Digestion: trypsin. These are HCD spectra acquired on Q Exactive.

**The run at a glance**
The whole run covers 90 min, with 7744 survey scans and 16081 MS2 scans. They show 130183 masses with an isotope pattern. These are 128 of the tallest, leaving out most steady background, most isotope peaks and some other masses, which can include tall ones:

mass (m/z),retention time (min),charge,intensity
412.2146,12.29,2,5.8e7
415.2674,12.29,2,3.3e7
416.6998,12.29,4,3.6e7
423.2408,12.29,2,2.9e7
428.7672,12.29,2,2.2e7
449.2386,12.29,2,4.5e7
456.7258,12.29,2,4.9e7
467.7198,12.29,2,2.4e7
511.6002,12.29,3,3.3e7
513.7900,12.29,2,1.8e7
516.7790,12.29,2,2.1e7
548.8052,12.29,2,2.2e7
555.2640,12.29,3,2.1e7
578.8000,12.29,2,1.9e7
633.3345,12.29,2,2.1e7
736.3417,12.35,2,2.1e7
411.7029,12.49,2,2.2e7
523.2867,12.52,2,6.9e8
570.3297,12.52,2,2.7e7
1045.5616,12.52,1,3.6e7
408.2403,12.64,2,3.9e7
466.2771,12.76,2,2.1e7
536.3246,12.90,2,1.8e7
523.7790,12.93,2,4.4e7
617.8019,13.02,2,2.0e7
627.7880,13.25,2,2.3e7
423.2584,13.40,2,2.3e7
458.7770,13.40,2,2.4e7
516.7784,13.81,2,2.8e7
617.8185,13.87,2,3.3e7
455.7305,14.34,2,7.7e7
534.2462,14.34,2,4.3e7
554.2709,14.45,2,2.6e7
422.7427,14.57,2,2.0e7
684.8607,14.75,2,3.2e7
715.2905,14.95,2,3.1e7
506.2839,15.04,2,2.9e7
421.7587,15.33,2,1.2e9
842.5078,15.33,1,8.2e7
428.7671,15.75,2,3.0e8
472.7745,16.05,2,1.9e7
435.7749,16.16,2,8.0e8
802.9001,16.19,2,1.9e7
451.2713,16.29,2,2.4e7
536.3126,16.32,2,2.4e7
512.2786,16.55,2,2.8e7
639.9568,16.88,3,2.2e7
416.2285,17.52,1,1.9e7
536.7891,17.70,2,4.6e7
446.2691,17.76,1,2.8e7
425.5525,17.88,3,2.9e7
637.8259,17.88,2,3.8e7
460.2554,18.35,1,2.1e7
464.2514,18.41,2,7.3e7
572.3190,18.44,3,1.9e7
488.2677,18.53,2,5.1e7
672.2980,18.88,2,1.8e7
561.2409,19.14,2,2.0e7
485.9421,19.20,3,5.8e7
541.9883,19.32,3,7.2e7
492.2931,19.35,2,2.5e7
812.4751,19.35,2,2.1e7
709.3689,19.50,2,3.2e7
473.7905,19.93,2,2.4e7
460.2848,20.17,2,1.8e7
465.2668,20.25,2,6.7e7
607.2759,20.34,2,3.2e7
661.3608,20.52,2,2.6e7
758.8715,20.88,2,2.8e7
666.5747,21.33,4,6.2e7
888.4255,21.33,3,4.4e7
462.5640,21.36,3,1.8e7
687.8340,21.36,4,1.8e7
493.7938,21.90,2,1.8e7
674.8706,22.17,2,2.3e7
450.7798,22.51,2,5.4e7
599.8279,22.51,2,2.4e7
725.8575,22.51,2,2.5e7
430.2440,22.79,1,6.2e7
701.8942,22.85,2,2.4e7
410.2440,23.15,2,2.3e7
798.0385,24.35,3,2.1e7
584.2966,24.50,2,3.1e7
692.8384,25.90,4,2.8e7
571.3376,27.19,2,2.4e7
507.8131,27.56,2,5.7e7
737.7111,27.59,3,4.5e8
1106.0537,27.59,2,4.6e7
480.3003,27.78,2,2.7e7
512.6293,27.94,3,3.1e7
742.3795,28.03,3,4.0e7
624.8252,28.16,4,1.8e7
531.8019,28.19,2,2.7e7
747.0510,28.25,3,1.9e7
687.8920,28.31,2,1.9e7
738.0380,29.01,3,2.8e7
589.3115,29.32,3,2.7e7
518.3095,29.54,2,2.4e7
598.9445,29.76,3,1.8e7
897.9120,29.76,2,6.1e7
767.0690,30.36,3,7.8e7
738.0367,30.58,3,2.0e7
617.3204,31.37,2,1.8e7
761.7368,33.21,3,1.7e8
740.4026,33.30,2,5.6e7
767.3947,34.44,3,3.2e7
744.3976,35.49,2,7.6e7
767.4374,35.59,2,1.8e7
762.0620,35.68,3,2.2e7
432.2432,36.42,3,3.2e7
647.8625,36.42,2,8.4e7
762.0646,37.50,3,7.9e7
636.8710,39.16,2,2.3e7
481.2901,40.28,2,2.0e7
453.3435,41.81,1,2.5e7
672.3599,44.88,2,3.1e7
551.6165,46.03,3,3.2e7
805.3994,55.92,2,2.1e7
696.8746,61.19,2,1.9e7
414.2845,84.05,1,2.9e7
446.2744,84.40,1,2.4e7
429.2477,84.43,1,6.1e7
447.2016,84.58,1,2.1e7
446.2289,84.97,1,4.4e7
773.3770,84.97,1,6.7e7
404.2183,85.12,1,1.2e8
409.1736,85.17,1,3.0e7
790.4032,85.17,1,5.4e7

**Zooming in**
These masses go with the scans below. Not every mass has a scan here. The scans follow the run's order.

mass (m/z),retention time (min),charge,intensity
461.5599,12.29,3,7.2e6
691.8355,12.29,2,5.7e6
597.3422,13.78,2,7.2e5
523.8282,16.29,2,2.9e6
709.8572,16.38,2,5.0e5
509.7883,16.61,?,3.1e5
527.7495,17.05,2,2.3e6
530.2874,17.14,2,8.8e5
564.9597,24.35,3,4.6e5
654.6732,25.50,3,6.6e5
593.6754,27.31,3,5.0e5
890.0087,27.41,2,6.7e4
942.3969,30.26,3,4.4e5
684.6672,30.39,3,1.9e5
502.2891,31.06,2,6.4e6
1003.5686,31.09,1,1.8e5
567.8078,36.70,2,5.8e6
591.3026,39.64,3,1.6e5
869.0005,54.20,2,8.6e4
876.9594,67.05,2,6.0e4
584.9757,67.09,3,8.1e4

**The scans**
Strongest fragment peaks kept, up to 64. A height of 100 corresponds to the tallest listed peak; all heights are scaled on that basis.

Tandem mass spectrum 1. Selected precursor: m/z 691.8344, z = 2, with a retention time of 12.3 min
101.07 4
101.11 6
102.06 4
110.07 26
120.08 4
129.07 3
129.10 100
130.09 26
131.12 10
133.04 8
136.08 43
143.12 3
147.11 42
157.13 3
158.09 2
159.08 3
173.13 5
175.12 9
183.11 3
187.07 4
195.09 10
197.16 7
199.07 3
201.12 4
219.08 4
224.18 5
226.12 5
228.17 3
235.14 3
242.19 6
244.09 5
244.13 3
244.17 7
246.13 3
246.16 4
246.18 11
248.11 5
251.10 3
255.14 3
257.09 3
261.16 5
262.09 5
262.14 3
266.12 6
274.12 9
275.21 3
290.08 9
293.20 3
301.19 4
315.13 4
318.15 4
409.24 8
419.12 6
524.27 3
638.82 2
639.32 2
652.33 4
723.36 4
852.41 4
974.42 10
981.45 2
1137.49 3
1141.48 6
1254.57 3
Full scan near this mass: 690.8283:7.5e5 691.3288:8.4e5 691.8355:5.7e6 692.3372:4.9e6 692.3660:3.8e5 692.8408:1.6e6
Suggested sequence: KLC[+57.0215]EEAGADYVK (99%)
Interpreted peaks:
101.07 4 ?
101.11 6 a1
102.06 4 E immonium
110.07 26 ?
120.08 4 ?
129.07 3 ?
129.10 100 y1-18
130.09 26 y1-17
131.12 10 ?
133.04 8 C(cam) immonium
136.08 43 Y immonium
143.12 3 ?
147.11 42 y1
157.13 3 ?
158.09 2 ?
159.08 3 ?
173.13 5 ?
175.12 9 ?
183.11 3 ?
187.07 4 ?
195.09 10 ?
197.16 7 ?
199.07 3 ?
201.12 4 ?
219.08 4 ?
224.18 5 b2-18
226.12 5 ?
228.17 3 y2-18
235.14 3 ?
242.19 6 b2
244.09 5 GAD internal
244.13 3 ?
244.17 7 ?
246.13 3 ?
246.16 4 ?
246.18 11 y2
248.11 5 ?
251.10 3 ?
255.14 3 ?
257.09 3 ?
261.16 5 ?
262.09 5 ?
262.14 3 ?
266.12 6 ?
274.12 9 ?
275.21 3 ?
290.08 9 ?
293.20 3 ?
301.19 4 ?
315.13 4 AGAD internal
318.15 4 ?
409.24 8 y3
419.12 6 C[+57.0215]EE internal
524.27 3 y4
638.82 2 ?
639.32 2 ?
652.33 4 y6
723.36 4 y7
852.41 4 y8
974.42 10 b9
981.45 2 y9
1137.49 3 b10
1141.48 6 y10
1254.57 3 y11

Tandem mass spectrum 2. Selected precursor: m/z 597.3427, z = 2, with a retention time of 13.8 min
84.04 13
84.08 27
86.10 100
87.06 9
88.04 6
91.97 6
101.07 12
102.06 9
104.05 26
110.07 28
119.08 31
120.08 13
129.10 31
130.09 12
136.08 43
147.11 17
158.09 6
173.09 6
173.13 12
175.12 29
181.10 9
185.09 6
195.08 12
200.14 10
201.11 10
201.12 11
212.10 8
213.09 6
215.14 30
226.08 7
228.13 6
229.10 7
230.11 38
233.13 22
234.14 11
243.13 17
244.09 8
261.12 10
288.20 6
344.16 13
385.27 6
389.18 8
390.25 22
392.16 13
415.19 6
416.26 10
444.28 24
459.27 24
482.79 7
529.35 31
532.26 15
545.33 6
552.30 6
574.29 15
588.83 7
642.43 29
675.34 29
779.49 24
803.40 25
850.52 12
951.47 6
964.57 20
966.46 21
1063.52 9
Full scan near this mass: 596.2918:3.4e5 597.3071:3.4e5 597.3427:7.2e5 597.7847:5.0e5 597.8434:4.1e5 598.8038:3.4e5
Suggested sequence: TQNAHILQIR (99%)
Interpreted peaks:
84.04 13 Q-17 immonium
84.08 27 ?
86.10 100 L/I immonium
87.06 9 N immonium
88.04 6 ?
91.97 6 ?
101.07 12 Q immonium
102.06 9 ?
104.05 26 ?
110.07 28 H immonium
119.08 31 ?
120.08 13 ?
129.10 31 ?
130.09 12 ?
136.08 43 ?
147.11 17 ?
158.09 6 y1-17
173.09 6 ?
173.13 12 ?
175.12 29 y1
181.10 9 ?
185.09 6 ?
195.08 12 ?
200.14 10 ?
201.11 10 ?
201.12 11 ?
212.10 8 b2-18
213.09 6 b2-17
215.14 30 ?
226.08 7 ?
228.13 6 ?
229.10 7 ?
230.11 38 b2
233.13 22 ?
234.14 11 ?
243.13 17 ?
244.09 8 ?
261.12 10 ?
288.20 6 y2
344.16 13 b3
385.27 6 ?
389.18 8 ?
390.25 22 y6^2+
392.16 13 ?
415.19 6 b4
416.26 10 y3
444.28 24 ?
459.27 24 ?
482.79 7 y8^2+
529.35 31 y4
532.26 15 ?
545.33 6 ?
552.30 6 ?
574.29 15 ?
588.83 7 precursor-17^2+
642.43 29 y5
675.34 29 ?
779.49 24 y6
803.40 25 ?
850.52 12 y7
951.47 6 ?
964.57 20 y8
966.46 21 ?
1063.52 9 ?

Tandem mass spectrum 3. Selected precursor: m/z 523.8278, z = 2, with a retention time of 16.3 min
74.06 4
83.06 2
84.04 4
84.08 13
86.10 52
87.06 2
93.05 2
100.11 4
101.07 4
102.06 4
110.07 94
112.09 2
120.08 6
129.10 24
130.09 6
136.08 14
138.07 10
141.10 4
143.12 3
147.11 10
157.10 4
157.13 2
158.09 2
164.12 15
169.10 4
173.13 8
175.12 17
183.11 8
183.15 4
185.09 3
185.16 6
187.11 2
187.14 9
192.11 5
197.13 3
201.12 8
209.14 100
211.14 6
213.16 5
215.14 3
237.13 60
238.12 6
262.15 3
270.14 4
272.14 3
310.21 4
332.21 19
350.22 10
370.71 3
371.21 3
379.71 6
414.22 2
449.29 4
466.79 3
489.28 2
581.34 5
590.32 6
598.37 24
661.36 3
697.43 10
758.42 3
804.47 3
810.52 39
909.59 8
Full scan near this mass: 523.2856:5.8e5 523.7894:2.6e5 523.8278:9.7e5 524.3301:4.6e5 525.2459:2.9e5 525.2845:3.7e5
Suggested sequence: HVIVPLVNR (99%)
Interpreted peaks:
74.06 4 ?
83.06 2 ?
84.04 4 ?
84.08 13 ?
86.10 52 L/I immonium
87.06 2 N immonium
93.05 2 ?
100.11 4 ?
101.07 4 ?
102.06 4 ?
110.07 94 H immonium
112.09 2 R-17 immonium
120.08 6 ?
129.10 24 ?
130.09 6 ?
136.08 14 ?
138.07 10 ?
141.10 4 ?
143.12 3 ?
147.11 10 ?
157.10 4 ?
157.13 2 ?
158.09 2 y1-17
164.12 15 ?
169.10 4 ?
173.13 8 ?
175.12 17 y1
183.11 8 ?
183.15 4 PL-28 internal
185.09 3 ?
185.16 6 VI-28 internal
187.11 2 ?
187.14 9 ?
192.11 5 ?
197.13 3 VP internal
201.12 8 ?
209.14 100 a2
211.14 6 PL internal
213.16 5 VI internal
215.14 3 ?
237.13 60 b2
238.12 6 ?
262.15 3 ?
270.14 4 ?
272.14 3 y2-17
310.21 4 IVP internal
332.21 19 b3-18
350.22 10 b3
370.71 3 ?
371.21 3 y3-17
379.71 6 ?
414.22 2 ?
449.29 4 b4
466.79 3 ?
489.28 2 ?
581.34 5 y5-17
590.32 6 ?
598.37 24 y5
661.36 3 ?
697.43 10 y6
758.42 3 ?
804.47 3 ?
810.52 39 y7
909.59 8 y8

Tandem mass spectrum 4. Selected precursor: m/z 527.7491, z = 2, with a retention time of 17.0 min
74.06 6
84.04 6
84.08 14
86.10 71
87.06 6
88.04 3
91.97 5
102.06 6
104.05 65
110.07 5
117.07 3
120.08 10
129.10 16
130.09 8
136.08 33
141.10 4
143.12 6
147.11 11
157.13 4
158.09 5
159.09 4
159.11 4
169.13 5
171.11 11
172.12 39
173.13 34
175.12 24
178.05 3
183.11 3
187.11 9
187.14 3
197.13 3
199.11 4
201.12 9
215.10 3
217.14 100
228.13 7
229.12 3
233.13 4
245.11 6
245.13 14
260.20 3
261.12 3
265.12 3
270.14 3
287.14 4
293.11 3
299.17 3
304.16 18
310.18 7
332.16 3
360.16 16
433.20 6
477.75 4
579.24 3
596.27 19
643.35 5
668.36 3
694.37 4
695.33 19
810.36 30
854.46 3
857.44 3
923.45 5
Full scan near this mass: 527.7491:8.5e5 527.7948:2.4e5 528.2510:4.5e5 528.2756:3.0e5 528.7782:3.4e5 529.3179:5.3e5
Suggested sequence: MIDEYVER (70%)
Interpreted peaks:
74.06 6 ?
84.04 6 E-18 immonium
84.08 14 ?
86.10 71 L/I immonium
87.06 6 ?
88.04 3 D immonium
91.97 5 ?
102.06 6 E immonium
104.05 65 M immonium
110.07 5 ?
117.07 3 ?
120.08 10 ?
129.10 16 ?
130.09 8 ?
136.08 33 Y immonium
141.10 4 ?
143.12 6 ?
147.11 11 ?
157.13 4 ?
158.09 5 y1-17
159.09 4 ?
159.11 4 ?
169.13 5 ?
171.11 11 ?
172.12 39 ?
173.13 34 ?
175.12 24 y1
178.05 3 ?
183.11 3 ?
187.11 9 ?
187.14 3 ?
197.13 3 ?
199.11 4 ?
201.12 9 ID-28 internal
215.10 3 ?
217.14 100 a2
228.13 7 ?
229.12 3 ID internal
233.13 4 ?
245.11 6 ?
245.13 14 b2
260.20 3 ?
261.12 3 ?
265.12 3 EY-28 internal
270.14 3 ?
287.14 4 y2-17
293.11 3 EY internal
299.17 3 ?
304.16 18 y2
310.18 7 ?
332.16 3 a3
360.16 16 b3
433.20 6 ?
477.75 4 ?
579.24 3 ?
596.27 19 ?
643.35 5 ?
668.36 3 ?
694.37 4 ?
695.33 19 y5
810.36 30 y6
854.46 3 ?
857.44 3 ?
923.45 5 y7

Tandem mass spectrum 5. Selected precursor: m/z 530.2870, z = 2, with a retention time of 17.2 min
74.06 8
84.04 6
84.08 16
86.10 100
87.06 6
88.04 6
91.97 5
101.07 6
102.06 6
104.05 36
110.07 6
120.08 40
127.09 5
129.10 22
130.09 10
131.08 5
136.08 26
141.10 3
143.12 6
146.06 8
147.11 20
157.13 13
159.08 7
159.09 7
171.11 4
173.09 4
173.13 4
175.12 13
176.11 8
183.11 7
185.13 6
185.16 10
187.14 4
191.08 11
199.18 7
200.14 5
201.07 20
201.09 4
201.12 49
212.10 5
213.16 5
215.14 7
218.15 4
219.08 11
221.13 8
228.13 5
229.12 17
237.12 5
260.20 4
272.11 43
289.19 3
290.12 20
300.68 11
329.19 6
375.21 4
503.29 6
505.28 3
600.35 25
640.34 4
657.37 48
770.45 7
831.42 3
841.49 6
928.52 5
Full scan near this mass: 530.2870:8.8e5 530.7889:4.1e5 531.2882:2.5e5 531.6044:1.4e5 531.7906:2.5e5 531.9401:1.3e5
Suggested sequence: MSALGPGGLTR (99%)
Interpreted peaks:
74.06 8 T immonium
84.04 6 ?
84.08 16 ?
86.10 100 L/I immonium
87.06 6 ?
88.04 6 ?
91.97 5 ?
101.07 6 ?
102.06 6 ?
104.05 36 M immonium
110.07 6 ?
120.08 40 ?
127.09 5 ?
129.10 22 ?
130.09 10 ?
131.08 5 SA-28 internal
136.08 26 ?
141.10 3 ?
143.12 6 LG-28 internal
146.06 8 ?
147.11 20 ?
157.13 13 AL-28 internal
159.08 7 SA internal
159.09 7 ?
171.11 4 LG internal
173.09 4 ?
173.13 4 ?
175.12 13 y1
176.11 8 ?
183.11 7 ?
185.13 6 AL internal
185.16 10 ?
187.14 4 LT-28 internal
191.08 11 a2
199.18 7 ?
200.14 5 ?
201.07 20 b2-18
201.09 4 ?
201.12 49 ?
212.10 5 GPG internal
213.16 5 ?
215.14 7 LT internal
218.15 4 ?
219.08 11 b2
221.13 8 ?
228.13 5 GGL internal
229.12 17 ?
237.12 5 ?
260.20 4 ?
272.11 43 b3-18
289.19 3 ?
290.12 20 b3
300.68 11 y6^2+
329.19 6 y7^2+
375.21 4 ?
503.29 6 y5
505.28 3 ?
600.35 25 y6
640.34 4 y7-17
657.37 48 y7
770.45 7 y8
831.42 3 ?
841.49 6 y9
928.52 5 y10

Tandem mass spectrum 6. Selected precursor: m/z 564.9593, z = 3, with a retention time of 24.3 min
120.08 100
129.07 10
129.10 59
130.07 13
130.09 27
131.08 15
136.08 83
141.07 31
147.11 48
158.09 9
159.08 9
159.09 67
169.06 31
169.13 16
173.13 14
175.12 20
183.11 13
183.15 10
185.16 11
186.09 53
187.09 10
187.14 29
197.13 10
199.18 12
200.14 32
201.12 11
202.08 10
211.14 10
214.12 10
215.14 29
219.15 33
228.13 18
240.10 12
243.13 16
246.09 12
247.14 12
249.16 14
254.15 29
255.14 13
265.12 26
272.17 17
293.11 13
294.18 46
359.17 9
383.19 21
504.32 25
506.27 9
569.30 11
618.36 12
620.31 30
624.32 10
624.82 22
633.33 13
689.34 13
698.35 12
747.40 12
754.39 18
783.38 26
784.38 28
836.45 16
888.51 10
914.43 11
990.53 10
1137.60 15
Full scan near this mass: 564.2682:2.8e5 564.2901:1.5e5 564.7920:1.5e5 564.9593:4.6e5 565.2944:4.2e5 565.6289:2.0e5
Suggested sequence: ANLEQFDKENPLFK (99%)
Interpreted peaks:
120.08 100 F immonium
129.07 10 ?
129.10 59 y1-18
130.07 13 ?
130.09 27 y1-17
131.08 15 ?
136.08 83 ?
141.07 31 ?
147.11 48 y1
158.09 9 a2
159.08 9 ?
159.09 67 ?
169.06 31 b2-17
169.13 16 ?
173.13 14 ?
175.12 20 ?
183.11 13 ?
183.15 10 ?
185.16 11 ?
186.09 53 b2
187.09 10 ?
187.14 29 ?
197.13 10 ?
199.18 12 ?
200.14 32 ?
201.12 11 ?
202.08 10 ?
211.14 10 ?
214.12 10 ?
215.14 29 ?
219.15 33 ?
228.13 18 ?
240.10 12 ?
243.13 16 ?
246.09 12 ?
247.14 12 ?
249.16 14 ?
254.15 29 ?
255.14 13 ?
265.12 26 ?
272.17 17 ?
293.11 13 ?
294.18 46 y2
359.17 9 ?
383.19 21 ?
504.32 25 y4
506.27 9 ?
569.30 11 y9^2+
618.36 12 y5
620.31 30 ?
624.32 10 y10-18^2+
624.82 22 y10-17^2+
633.33 13 y10^2+
689.34 13 y11-17^2+
698.35 12 ?
747.40 12 y6
754.39 18 y12^2+
783.38 26 ?
784.38 28 ?
836.45 16 ?
888.51 10 ?
914.43 11 ?
990.53 10 y8
1137.60 15 y9

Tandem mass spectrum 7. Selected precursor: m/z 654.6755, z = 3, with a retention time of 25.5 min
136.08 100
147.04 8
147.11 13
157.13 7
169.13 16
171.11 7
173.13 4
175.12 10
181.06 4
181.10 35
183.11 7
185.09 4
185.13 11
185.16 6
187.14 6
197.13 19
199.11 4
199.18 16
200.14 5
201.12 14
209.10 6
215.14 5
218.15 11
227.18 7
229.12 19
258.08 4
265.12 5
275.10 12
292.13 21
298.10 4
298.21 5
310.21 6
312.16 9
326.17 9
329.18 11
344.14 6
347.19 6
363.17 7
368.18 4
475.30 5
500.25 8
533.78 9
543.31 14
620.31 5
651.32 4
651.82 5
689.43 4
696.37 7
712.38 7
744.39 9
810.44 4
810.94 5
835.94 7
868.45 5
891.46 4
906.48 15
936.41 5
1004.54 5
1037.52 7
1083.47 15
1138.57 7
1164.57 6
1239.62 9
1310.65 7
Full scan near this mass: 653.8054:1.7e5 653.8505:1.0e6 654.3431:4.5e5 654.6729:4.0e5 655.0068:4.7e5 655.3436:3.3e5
Suggested sequence: YQALLAHC[+57.0215]FISNPVEAK selected as M+1 (99%)
Interpreted peaks:
136.08 100 Y immonium
147.04 8 ?
147.11 13 y1
157.13 7 ?
169.13 16 ?
171.11 7 ?
173.13 4 ?
175.12 10 ?
181.06 4 ?
181.10 35 ?
183.11 7 ?
185.09 4 ?
185.13 11 ?
185.16 6 ?
187.14 6 ?
197.13 19 ?
199.11 4 ?
199.18 16 ?
200.14 5 y2-18
201.12 14 y2-17
209.10 6 ?
215.14 5 ?
218.15 11 y2
227.18 7 ?
229.12 19 ?
258.08 4 ?
265.12 5 ?
275.10 12 b2-17
292.13 21 b2
298.10 4 ?
298.21 5 ALL internal
310.21 6 ?
312.16 9 ?
326.17 9 PVE internal
329.18 11 y6^2+
344.14 6 ?
347.19 6 y3
363.17 7 b3
368.18 4 ?
475.30 5 ?
500.25 8 ?
533.78 9 ?
543.31 14 y5
620.31 5 ?
651.32 4 y11^2+
651.82 5 y11^2+ isotope
689.43 4 ?
696.37 7 ?
712.38 7 ?
744.39 9 y7
810.44 4 ?
810.94 5 ?
835.94 7 ?
868.45 5 ?
891.46 4 ?
906.48 15 ?
936.41 5 ?
1004.54 5 y9
1037.52 7 ?
1083.47 15 ?
1138.57 7 ?
1164.57 6 y10
1239.62 9 ?
1310.65 7 ?

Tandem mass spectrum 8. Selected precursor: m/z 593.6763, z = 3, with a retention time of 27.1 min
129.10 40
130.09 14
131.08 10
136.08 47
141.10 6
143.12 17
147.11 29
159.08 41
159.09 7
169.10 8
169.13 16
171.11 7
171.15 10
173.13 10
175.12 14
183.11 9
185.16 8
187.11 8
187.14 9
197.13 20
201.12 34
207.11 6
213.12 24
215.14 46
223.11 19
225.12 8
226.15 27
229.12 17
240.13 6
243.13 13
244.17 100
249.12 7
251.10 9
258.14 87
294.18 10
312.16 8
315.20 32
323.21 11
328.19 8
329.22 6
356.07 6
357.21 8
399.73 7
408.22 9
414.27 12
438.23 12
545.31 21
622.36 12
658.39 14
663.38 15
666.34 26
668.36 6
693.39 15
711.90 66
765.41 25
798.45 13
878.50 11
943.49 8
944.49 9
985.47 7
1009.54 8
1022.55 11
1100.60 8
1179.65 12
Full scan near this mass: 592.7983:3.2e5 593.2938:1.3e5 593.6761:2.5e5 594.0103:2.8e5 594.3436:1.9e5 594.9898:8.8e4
Suggested sequence: TGVVPPKDIDVIMVAPK (99%)
Interpreted peaks:
129.10 40 y1-18
130.09 14 y1-17
131.08 10 a2
136.08 47 ?
141.10 6 AP-28 internal
143.12 17 VA-28 internal
147.11 29 y1
159.08 41 b2
159.09 7 ?
169.10 8 AP internal
169.13 16 VP-28 internal
171.11 7 VA internal
171.15 10 ?
173.13 10 ?
175.12 14 ?
183.11 9 ?
185.16 8 ?
187.11 8 ?
187.14 9 ?
197.13 20 VP internal
201.12 34 DI-28 internal
207.11 6 ?
213.12 24 ?
215.14 46 ?
223.11 19 ?
225.12 8 ?
226.15 27 y2-18
229.12 17 DI internal
240.13 6 b3-18
243.13 13 ?
244.17 100 y2
249.12 7 ?
251.10 9 ?
258.14 87 b3
294.18 10 VPP internal
312.16 8 ?
315.20 32 y3
323.21 11 PPK internal
328.19 8 IDV internal
329.22 6 a4
356.07 6 ?
357.21 8 b4
399.73 7 ?
408.22 9 ?
414.27 12 y4
438.23 12 PPKD internal
545.31 21 y5
622.36 12 ?
658.39 14 y6
663.38 15 y12^2+
666.34 26 PPKDID internal
668.36 6 PKDIDV internal
693.39 15 ?
711.90 66 y13^2+
765.41 25 ?
798.45 13 ?
878.50 11 ?
943.49 8 ?
944.49 9 ?
985.47 7 ?
1009.54 8 ?
1022.55 11 b10
1100.60 8 y10
1179.65 12 ?

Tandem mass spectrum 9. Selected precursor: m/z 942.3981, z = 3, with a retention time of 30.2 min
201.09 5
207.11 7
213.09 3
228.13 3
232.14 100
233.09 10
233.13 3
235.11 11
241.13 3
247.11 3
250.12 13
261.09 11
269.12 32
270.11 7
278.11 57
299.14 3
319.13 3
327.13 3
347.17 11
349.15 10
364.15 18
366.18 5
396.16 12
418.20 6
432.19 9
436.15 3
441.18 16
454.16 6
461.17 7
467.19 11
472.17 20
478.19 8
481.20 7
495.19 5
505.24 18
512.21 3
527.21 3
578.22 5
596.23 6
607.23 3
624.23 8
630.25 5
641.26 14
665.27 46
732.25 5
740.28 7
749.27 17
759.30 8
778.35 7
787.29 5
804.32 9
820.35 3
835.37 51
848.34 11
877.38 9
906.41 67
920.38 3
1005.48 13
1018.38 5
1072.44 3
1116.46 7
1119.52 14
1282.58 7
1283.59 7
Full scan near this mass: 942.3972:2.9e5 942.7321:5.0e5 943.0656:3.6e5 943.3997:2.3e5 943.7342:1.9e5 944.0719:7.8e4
Suggested sequence: YNYAEYPGNPN[+0.9840]GSDYNVAGIC[+57.0215]SADGR (90%)
Interpreted peaks:
201.09 5 AE internal
207.11 7 YA-28 internal
213.09 3 PN[+0.9840] internal
228.13 3 VAG internal
232.14 100 y2
233.09 10 ?
233.13 3 ?
235.11 11 YA internal
241.13 3 ?
247.11 3 ?
250.12 13 a2
261.09 11 b2-17
269.12 32 PGN internal
270.11 7 PN[+0.9840]G internal
278.11 57 b2
299.14 3 ?
319.13 3 ?
327.13 3 ?
347.17 11 y3
349.15 10 NYA internal
364.15 18 YAE internal
366.18 5 PGNP internal
396.16 12 ?
418.20 6 y4
432.19 9 YPGN internal
436.15 3 ?
441.18 16 b3
454.16 6 ?
461.17 7 ?
467.19 11 ?
472.17 20 PN[+0.9840]GSD internal
478.19 8 NYAE internal
481.20 7 PGNPN[+0.9840] internal
495.19 5 b4-17
505.24 18 y5
512.21 3 b4
527.21 3 YAEY internal
578.22 5 ?
596.23 6 ?
607.23 3 ?
624.23 8 b5-17
630.25 5 ?
641.26 14 b5
665.27 46 y6
732.25 5 ?
740.28 7 ?
749.27 17 ?
759.30 8 ?
778.35 7 y7
787.29 5 b6-17
804.32 9 b6
820.35 3 ?
835.37 51 y8
848.34 11 ?
877.38 9 y17^2+
906.41 67 y9
920.38 3 ?
1005.48 13 y10
1018.38 5 ?
1072.44 3 b9
1116.46 7 ?
1119.52 14 y11
1282.58 7 y12
1283.59 7 y12 isotope

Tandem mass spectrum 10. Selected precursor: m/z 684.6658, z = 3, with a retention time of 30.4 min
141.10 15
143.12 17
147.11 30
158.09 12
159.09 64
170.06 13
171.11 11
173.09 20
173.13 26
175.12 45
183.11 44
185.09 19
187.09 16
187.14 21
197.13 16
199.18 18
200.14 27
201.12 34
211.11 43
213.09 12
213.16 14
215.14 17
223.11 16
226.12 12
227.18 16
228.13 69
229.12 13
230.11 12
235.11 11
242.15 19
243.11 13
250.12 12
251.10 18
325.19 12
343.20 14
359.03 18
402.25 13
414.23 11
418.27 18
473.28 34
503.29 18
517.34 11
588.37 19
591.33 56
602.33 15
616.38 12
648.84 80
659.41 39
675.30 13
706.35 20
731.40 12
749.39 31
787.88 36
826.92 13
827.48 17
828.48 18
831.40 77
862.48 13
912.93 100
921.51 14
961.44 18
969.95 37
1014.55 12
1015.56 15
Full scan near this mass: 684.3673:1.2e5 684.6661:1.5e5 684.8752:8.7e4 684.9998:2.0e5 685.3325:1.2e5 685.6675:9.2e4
Suggested sequence: LNYSYDDRYLFEANLR (99%)
Interpreted peaks:
141.10 15 ?
143.12 17 ?
147.11 30 ?
158.09 12 y1-17
159.09 64 ?
170.06 13 ?
171.11 11 ?
173.09 20 ?
173.13 26 ?
175.12 45 y1
183.11 44 ?
185.09 19 ?
187.09 16 ?
187.14 21 ?
197.13 16 ?
199.18 18 ?
200.14 27 a2
201.12 34 ?
211.11 43 b2-17
213.09 12 ?
213.16 14 ?
215.14 17 ?
223.11 16 YS-28 internal
226.12 12 ?
227.18 16 ?
228.13 69 b2
229.12 13 ?
230.11 12 ?
235.11 11 ?
242.15 19 ?
243.11 13 ?
250.12 12 ?
251.10 18 YS internal
325.19 12 ?
343.20 14 ?
359.03 18 ?
402.25 13 y3
414.23 11 ?
418.27 18 ?
473.28 34 y4
503.29 18 ?
517.34 11 ?
588.37 19 ?
591.33 56 y9^2+
602.33 15 y5
616.38 12 ?
648.84 80 y10^2+
659.41 39 ?
675.30 13 ?
706.35 20 y11^2+
731.40 12 ?
749.39 31 y6
787.88 36 y12^2+
826.92 13 ?
827.48 17 ?
828.48 18 ?
831.40 77 y13^2+
862.48 13 y7
912.93 100 y14^2+
921.51 14 ?
961.44 18 y15-17^2+
969.95 37 y15^2+
1014.55 12 ?
1015.56 15 ?

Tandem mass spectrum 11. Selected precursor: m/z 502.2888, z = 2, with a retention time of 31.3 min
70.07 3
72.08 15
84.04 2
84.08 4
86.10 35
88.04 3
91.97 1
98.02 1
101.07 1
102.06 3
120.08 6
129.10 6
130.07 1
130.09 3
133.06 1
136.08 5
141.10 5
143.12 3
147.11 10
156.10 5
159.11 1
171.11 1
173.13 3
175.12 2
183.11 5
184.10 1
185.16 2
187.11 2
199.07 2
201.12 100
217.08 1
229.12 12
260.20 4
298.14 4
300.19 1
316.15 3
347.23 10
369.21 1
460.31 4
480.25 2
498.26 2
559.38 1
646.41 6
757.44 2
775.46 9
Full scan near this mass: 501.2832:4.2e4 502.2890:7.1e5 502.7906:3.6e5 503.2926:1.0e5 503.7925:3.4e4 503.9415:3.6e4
Suggested sequence: DIESVISLK (99%)
Interpreted peaks:
70.07 3 ?
72.08 15 V immonium
84.04 2 E-18 immonium
84.08 4 K-17 immonium
86.10 35 L/I immonium
88.04 3 a1
91.97 1 ?
98.02 1 ?
101.07 1 ?
102.06 3 E immonium
120.08 6 ?
129.10 6 y1-18
130.07 1 ?
130.09 3 y1-17
133.06 1 ?
136.08 5 ?
141.10 5 ?
143.12 3 ?
147.11 10 y1
156.10 5 ?
159.11 1 SV-28 internal
171.11 1 ?
173.13 3 ?
175.12 2 ?
183.11 5 ?
184.10 1 ?
185.16 2 ?
187.11 2 SV internal
199.07 2 ES-18 internal
201.12 100 a2
217.08 1 ES internal
229.12 12 b2
260.20 4 y2
298.14 4 ESV-18 internal
300.19 1 SVI internal
316.15 3 ESV internal
347.23 10 y3
369.21 1 ?
460.31 4 y4
480.25 2 ?
498.26 2 ?
559.38 1 y5
646.41 6 y6
757.44 2 y7-18
775.46 9 y7

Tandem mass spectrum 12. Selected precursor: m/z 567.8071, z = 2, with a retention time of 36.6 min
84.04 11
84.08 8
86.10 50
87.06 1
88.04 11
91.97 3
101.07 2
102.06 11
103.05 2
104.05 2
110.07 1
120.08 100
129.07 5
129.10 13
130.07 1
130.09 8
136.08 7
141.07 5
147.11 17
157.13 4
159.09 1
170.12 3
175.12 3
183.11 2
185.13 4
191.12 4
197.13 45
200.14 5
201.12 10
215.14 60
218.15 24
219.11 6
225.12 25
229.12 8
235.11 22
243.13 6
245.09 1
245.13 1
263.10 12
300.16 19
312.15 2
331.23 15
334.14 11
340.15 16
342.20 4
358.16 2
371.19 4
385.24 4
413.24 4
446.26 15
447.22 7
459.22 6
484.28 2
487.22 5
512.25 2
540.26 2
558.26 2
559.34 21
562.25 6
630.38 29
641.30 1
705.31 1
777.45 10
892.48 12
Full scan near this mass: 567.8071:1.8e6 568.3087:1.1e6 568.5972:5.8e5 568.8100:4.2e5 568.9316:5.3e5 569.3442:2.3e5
Suggested sequence: ELDFALDIAK (99%)
Interpreted peaks:
84.04 11 E-18 immonium
84.08 8 K-17 immonium
86.10 50 L/I immonium
87.06 1 ?
88.04 11 D immonium
91.97 3 ?
101.07 2 ?
102.06 11 a1
103.05 2 ?
104.05 2 ?
110.07 1 ?
120.08 100 F immonium
129.07 5 ?
129.10 13 y1-18
130.07 1 ?
130.09 8 y1-17
136.08 7 ?
141.07 5 ?
147.11 17 y1
157.13 4 AL-28 internal
159.09 1 ?
170.12 3 ?
175.12 3 ?
183.11 2 ?
185.13 4 AL internal
191.12 4 FA-28 internal
197.13 45 ?
200.14 5 y2-18
201.12 10 y2-17
215.14 60 a2
218.15 24 y2
219.11 6 FA internal
225.12 25 b2-18
229.12 8 LD internal
235.11 22 DF-28 internal
243.13 6 b2
245.09 1 ?
245.13 1 ?
263.10 12 DF internal
300.16 19 ALD internal
312.15 2 ?
331.23 15 y3
334.14 11 DFA internal
340.15 16 b3-18
342.20 4 LDI internal
358.16 2 b3
371.19 4 ?
385.24 4 ?
413.24 4 ALDI internal
446.26 15 y4
447.22 7 LDFA internal
459.22 6 ?
484.28 2 ?
487.22 5 b4-18
512.25 2 ?
540.26 2 ?
558.26 2 b5-18
559.34 21 y5
562.25 6 ?
630.38 29 y6
641.30 1 ?
705.31 1 ?
777.45 10 y7
892.48 12 y8

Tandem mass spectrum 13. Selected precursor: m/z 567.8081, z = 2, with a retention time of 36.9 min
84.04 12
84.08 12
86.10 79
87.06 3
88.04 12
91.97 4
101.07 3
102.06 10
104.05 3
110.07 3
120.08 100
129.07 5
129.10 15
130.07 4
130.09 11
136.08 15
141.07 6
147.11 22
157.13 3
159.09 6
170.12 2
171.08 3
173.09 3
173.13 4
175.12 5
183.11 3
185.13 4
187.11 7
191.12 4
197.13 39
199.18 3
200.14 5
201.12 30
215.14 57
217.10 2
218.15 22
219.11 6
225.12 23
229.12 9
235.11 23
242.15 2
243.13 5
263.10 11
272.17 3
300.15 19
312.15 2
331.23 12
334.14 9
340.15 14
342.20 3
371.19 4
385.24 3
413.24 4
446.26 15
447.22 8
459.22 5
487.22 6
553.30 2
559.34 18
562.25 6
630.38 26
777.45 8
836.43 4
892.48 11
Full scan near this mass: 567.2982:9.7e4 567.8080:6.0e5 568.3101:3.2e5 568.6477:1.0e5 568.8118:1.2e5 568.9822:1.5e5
Same precursor as scan 12 and at about the same time. The peaks in common include scan 12's y1, y2, y3, y4, y5, y6, y7 and y8.
Suggested sequence: ELDFALDIAK (99%)
Interpreted peaks:
84.04 12 E-18 immonium
84.08 12 K-17 immonium
86.10 79 L/I immonium
87.06 3 ?
88.04 12 D immonium
91.97 4 ?
101.07 3 ?
102.06 10 a1
104.05 3 ?
110.07 3 ?
120.08 100 F immonium
129.07 5 ?
129.10 15 y1-18
130.07 4 ?
130.09 11 y1-17
136.08 15 ?
141.07 6 ?
147.11 22 y1
157.13 3 AL-28 internal
159.09 6 ?
170.12 2 ?
171.08 3 ?
173.09 3 ?
173.13 4 ?
175.12 5 ?
183.11 3 ?
185.13 4 AL internal
187.11 7 ?
191.12 4 FA-28 internal
197.13 39 ?
199.18 3 ?
200.14 5 y2-18
201.12 30 y2-17
215.14 57 a2
217.10 2 ?
218.15 22 y2
219.11 6 FA internal
225.12 23 b2-18
229.12 9 LD internal
235.11 23 DF-28 internal
242.15 2 ?
243.13 5 b2
263.10 11 DF internal
272.17 3 ?
300.15 19 ALD internal
312.15 2 ?
331.23 12 y3
334.14 9 DFA internal
340.15 14 b3-18
342.20 3 LDI internal
371.19 4 ?
385.24 3 ?
413.24 4 ALDI internal
446.26 15 y4
447.22 8 LDFA internal
459.22 5 ?
487.22 6 b4-18
553.30 2 ?
559.34 18 y5
562.25 6 ?
630.38 26 y6
777.45 8 y7
836.43 4 ?
892.48 11 y8

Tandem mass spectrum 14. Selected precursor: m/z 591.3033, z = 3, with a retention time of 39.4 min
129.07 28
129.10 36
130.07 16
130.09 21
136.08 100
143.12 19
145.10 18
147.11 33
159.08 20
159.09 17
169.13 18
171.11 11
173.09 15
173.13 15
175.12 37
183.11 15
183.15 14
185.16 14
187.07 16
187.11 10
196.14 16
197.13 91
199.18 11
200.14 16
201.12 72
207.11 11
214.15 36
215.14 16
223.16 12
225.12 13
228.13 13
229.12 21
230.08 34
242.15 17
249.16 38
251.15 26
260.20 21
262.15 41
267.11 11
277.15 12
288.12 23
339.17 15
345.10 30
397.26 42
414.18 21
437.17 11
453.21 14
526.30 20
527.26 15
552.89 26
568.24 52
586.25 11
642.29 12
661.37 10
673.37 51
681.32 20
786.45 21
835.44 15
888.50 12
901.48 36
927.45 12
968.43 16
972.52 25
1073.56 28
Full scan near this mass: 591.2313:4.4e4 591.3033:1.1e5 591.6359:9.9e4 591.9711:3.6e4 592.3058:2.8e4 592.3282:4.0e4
Suggested sequence: QINDDITADIFEHLK (99%)
Interpreted peaks:
129.07 28 ?
129.10 36 y1-18
130.07 16 ?
130.09 21 y1-17
136.08 100 ?
143.12 19 ?
145.10 18 ?
147.11 33 y1
159.08 20 ?
159.09 17 ?
169.13 18 ?
171.11 11 ?
173.09 15 ?
173.13 15 ?
175.12 37 ?
183.11 15 ?
183.15 14 ?
185.16 14 ?
187.07 16 ?
187.11 10 ?
196.14 16 ?
197.13 91 ?
199.18 11 ?
200.14 16 ?
201.12 72 ?
207.11 11 ?
214.15 36 a2
215.14 16 ?
223.16 12 ?
225.12 13 b2-17
228.13 13 ?
229.12 21 ?
230.08 34 ?
242.15 17 b2
249.16 38 ?
251.15 26 ?
260.20 21 y2
262.15 41 ?
267.11 11 ?
277.15 12 ?
288.12 23 TAD internal
339.17 15 b3-17
345.10 30 NDD internal
397.26 42 y3
414.18 21 FEH internal
437.17 11 ?
453.21 14 b4-18
526.30 20 y4
527.26 15 IFEH internal
552.89 26 ?
568.24 52 b5-18
586.25 11 b5
642.29 12 ?
661.37 10 ?
673.37 51 y5
681.32 20 b6-18
786.45 21 y6
835.44 15 ?
888.50 12 ?
901.48 36 y7
927.45 12 ?
968.43 16 b9-18
972.52 25 y8
1073.56 28 y9

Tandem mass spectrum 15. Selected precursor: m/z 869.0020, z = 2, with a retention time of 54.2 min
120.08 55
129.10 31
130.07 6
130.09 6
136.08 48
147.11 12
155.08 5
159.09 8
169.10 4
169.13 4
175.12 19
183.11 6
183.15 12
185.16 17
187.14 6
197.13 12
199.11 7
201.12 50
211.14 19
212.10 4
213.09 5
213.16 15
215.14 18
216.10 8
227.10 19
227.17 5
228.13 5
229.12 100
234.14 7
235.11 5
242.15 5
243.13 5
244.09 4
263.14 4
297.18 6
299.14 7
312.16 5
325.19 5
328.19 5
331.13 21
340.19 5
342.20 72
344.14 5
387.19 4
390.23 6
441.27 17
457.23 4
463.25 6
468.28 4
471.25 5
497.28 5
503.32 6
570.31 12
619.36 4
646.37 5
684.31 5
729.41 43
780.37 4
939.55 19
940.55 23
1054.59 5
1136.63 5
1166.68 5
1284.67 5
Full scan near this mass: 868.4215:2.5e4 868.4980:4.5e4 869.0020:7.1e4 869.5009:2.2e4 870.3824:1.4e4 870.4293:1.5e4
Suggested sequence: DLLVEINPLPEIGVSK selected as M+1 (99%)
Interpreted peaks:
120.08 55 ?
129.10 31 y1-18
130.07 6 ?
130.09 6 y1-17
136.08 48 ?
147.11 12 y1
155.08 5 ?
159.09 8 ?
169.10 4 ?
169.13 4 ?
175.12 19 ?
183.11 6 ?
183.15 12 PL-28 internal
185.16 17 LV-28 internal
187.14 6 ?
197.13 12 ?
199.11 7 PE-28 internal
201.12 50 a2
211.14 19 PL internal
212.10 4 NP internal
213.09 5 ?
213.16 15 LV internal
215.14 18 EI-28 internal
216.10 8 ?
227.10 19 PE internal
227.17 5 LL internal
228.13 5 IN internal
229.12 100 b2
234.14 7 y2
235.11 5 ?
242.15 5 ?
243.13 5 EI internal
244.09 4 ?
263.14 4 ?
297.18 6 ?
299.14 7 ?
312.16 5 ?
325.19 5 INP internal
328.19 5 ?
331.13 21 ?
340.19 5 LPE internal
342.20 72 b3
344.14 5 ?
387.19 4 ?
390.23 6 y4
441.27 17 b4
457.23 4 ?
463.25 6 ?
468.28 4 ?
471.25 5 ?
497.28 5 ?
503.32 6 y5
570.31 12 b5
619.36 4 ?
646.37 5 ?
684.31 5 ?
729.41 43 y7
780.37 4 ?
939.55 19 y9
940.55 23 y9 isotope
1054.59 5 ?
1136.63 5 ?
1166.68 5 y11
1284.67 5 ?

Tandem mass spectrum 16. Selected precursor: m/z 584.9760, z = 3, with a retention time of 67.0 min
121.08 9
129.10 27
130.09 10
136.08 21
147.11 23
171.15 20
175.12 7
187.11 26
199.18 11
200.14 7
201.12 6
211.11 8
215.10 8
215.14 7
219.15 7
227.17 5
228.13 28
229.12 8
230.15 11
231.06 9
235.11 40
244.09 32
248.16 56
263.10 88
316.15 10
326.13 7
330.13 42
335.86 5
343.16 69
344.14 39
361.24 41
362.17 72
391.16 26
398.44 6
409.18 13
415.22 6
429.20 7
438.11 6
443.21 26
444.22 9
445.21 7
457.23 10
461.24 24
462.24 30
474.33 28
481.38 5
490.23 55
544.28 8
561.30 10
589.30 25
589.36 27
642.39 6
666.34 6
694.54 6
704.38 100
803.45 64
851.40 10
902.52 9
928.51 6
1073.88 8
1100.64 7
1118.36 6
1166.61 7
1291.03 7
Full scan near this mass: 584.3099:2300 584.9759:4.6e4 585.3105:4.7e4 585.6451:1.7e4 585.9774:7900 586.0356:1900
Suggested sequence: VQDFVFDVVDDLLTK (99%)
Interpreted peaks:
121.08 9 ?
129.10 27 y1-18
130.09 10 y1-17
136.08 21 ?
147.11 23 y1
171.15 20 ?
175.12 7 ?
187.11 26 DV-28 internal
199.18 11 LL-28 internal
200.14 7 a2
201.12 6 DL-28 internal
211.11 8 b2-17
215.10 8 DV internal
215.14 7 LT internal
219.15 7 ?
227.17 5 LL internal
228.13 28 b2
229.12 8 DL internal
230.15 11 y2-18
231.06 9 DD internal
235.11 40 DF-28 internal
244.09 32 QD internal
248.16 56 y2
263.10 88 DF internal
316.15 10 ?
326.13 7 b3-17
330.13 42 VDD internal
335.86 5 ?
343.16 69 b3
344.14 39 DDL internal
361.24 41 y3
362.17 72 DFV internal
391.16 26 QDF internal
398.44 6 ?
409.18 13 ?
415.22 6 ?
429.20 7 DVVD internal
438.11 6 ?
443.21 26 VDDL internal
444.22 9 ?
445.21 7 ?
457.23 10 DDLL internal
461.24 24 VFDV internal
462.24 30 a4
474.33 28 y4
481.38 5 ?
490.23 55 b4
544.28 8 ?
561.30 10 a5
589.30 25 b5
589.36 27 y5
642.39 6 ?
666.34 6 ?
694.54 6 ?
704.38 100 y6
803.45 64 y7
851.40 10 b7
902.52 9 y8
928.51 6 ?
1073.88 8 ?
1100.64 7 ?
1118.36 6 ?
1166.61 7 ?
1291.03 7 ?

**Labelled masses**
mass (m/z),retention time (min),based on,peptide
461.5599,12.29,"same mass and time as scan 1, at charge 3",KLC[+57.0215]EEAGADYVK
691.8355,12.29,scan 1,KLC[+57.0215]EEAGADYVK
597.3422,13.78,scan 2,TQNAHILQIR
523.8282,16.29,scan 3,HVIVPLVNR
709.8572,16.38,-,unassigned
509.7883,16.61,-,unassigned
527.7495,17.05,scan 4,MIDEYVER (uncertain)
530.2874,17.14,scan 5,MSALGPGGLTR
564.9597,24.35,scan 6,ANLEQFDKENPLFK
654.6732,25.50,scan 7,YQALLAHC[+57.0215]FISNPVEAK selected as M+1
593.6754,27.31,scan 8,TGVVPPKDIDVIMVAPK
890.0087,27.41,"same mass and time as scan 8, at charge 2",TGVVPPKDIDVIMVAPK
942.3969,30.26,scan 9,YNYAEYPGNPN[+0.9840]GSDYNVAGIC[+57.0215]SADGR
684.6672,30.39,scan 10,LNYSYDDRYLFEANLR
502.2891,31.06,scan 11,DIESVISLK
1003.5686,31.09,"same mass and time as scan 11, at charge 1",DIESVISLK
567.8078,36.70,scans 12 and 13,ELDFALDIAK
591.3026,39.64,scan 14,QINDDITADIFEHLK
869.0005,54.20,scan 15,DLLVEINPLPEIGVSK selected as M+1
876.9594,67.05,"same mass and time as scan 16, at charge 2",VQDFVFDVVDDLLTK
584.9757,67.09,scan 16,VQDFVFDVVDDLLTK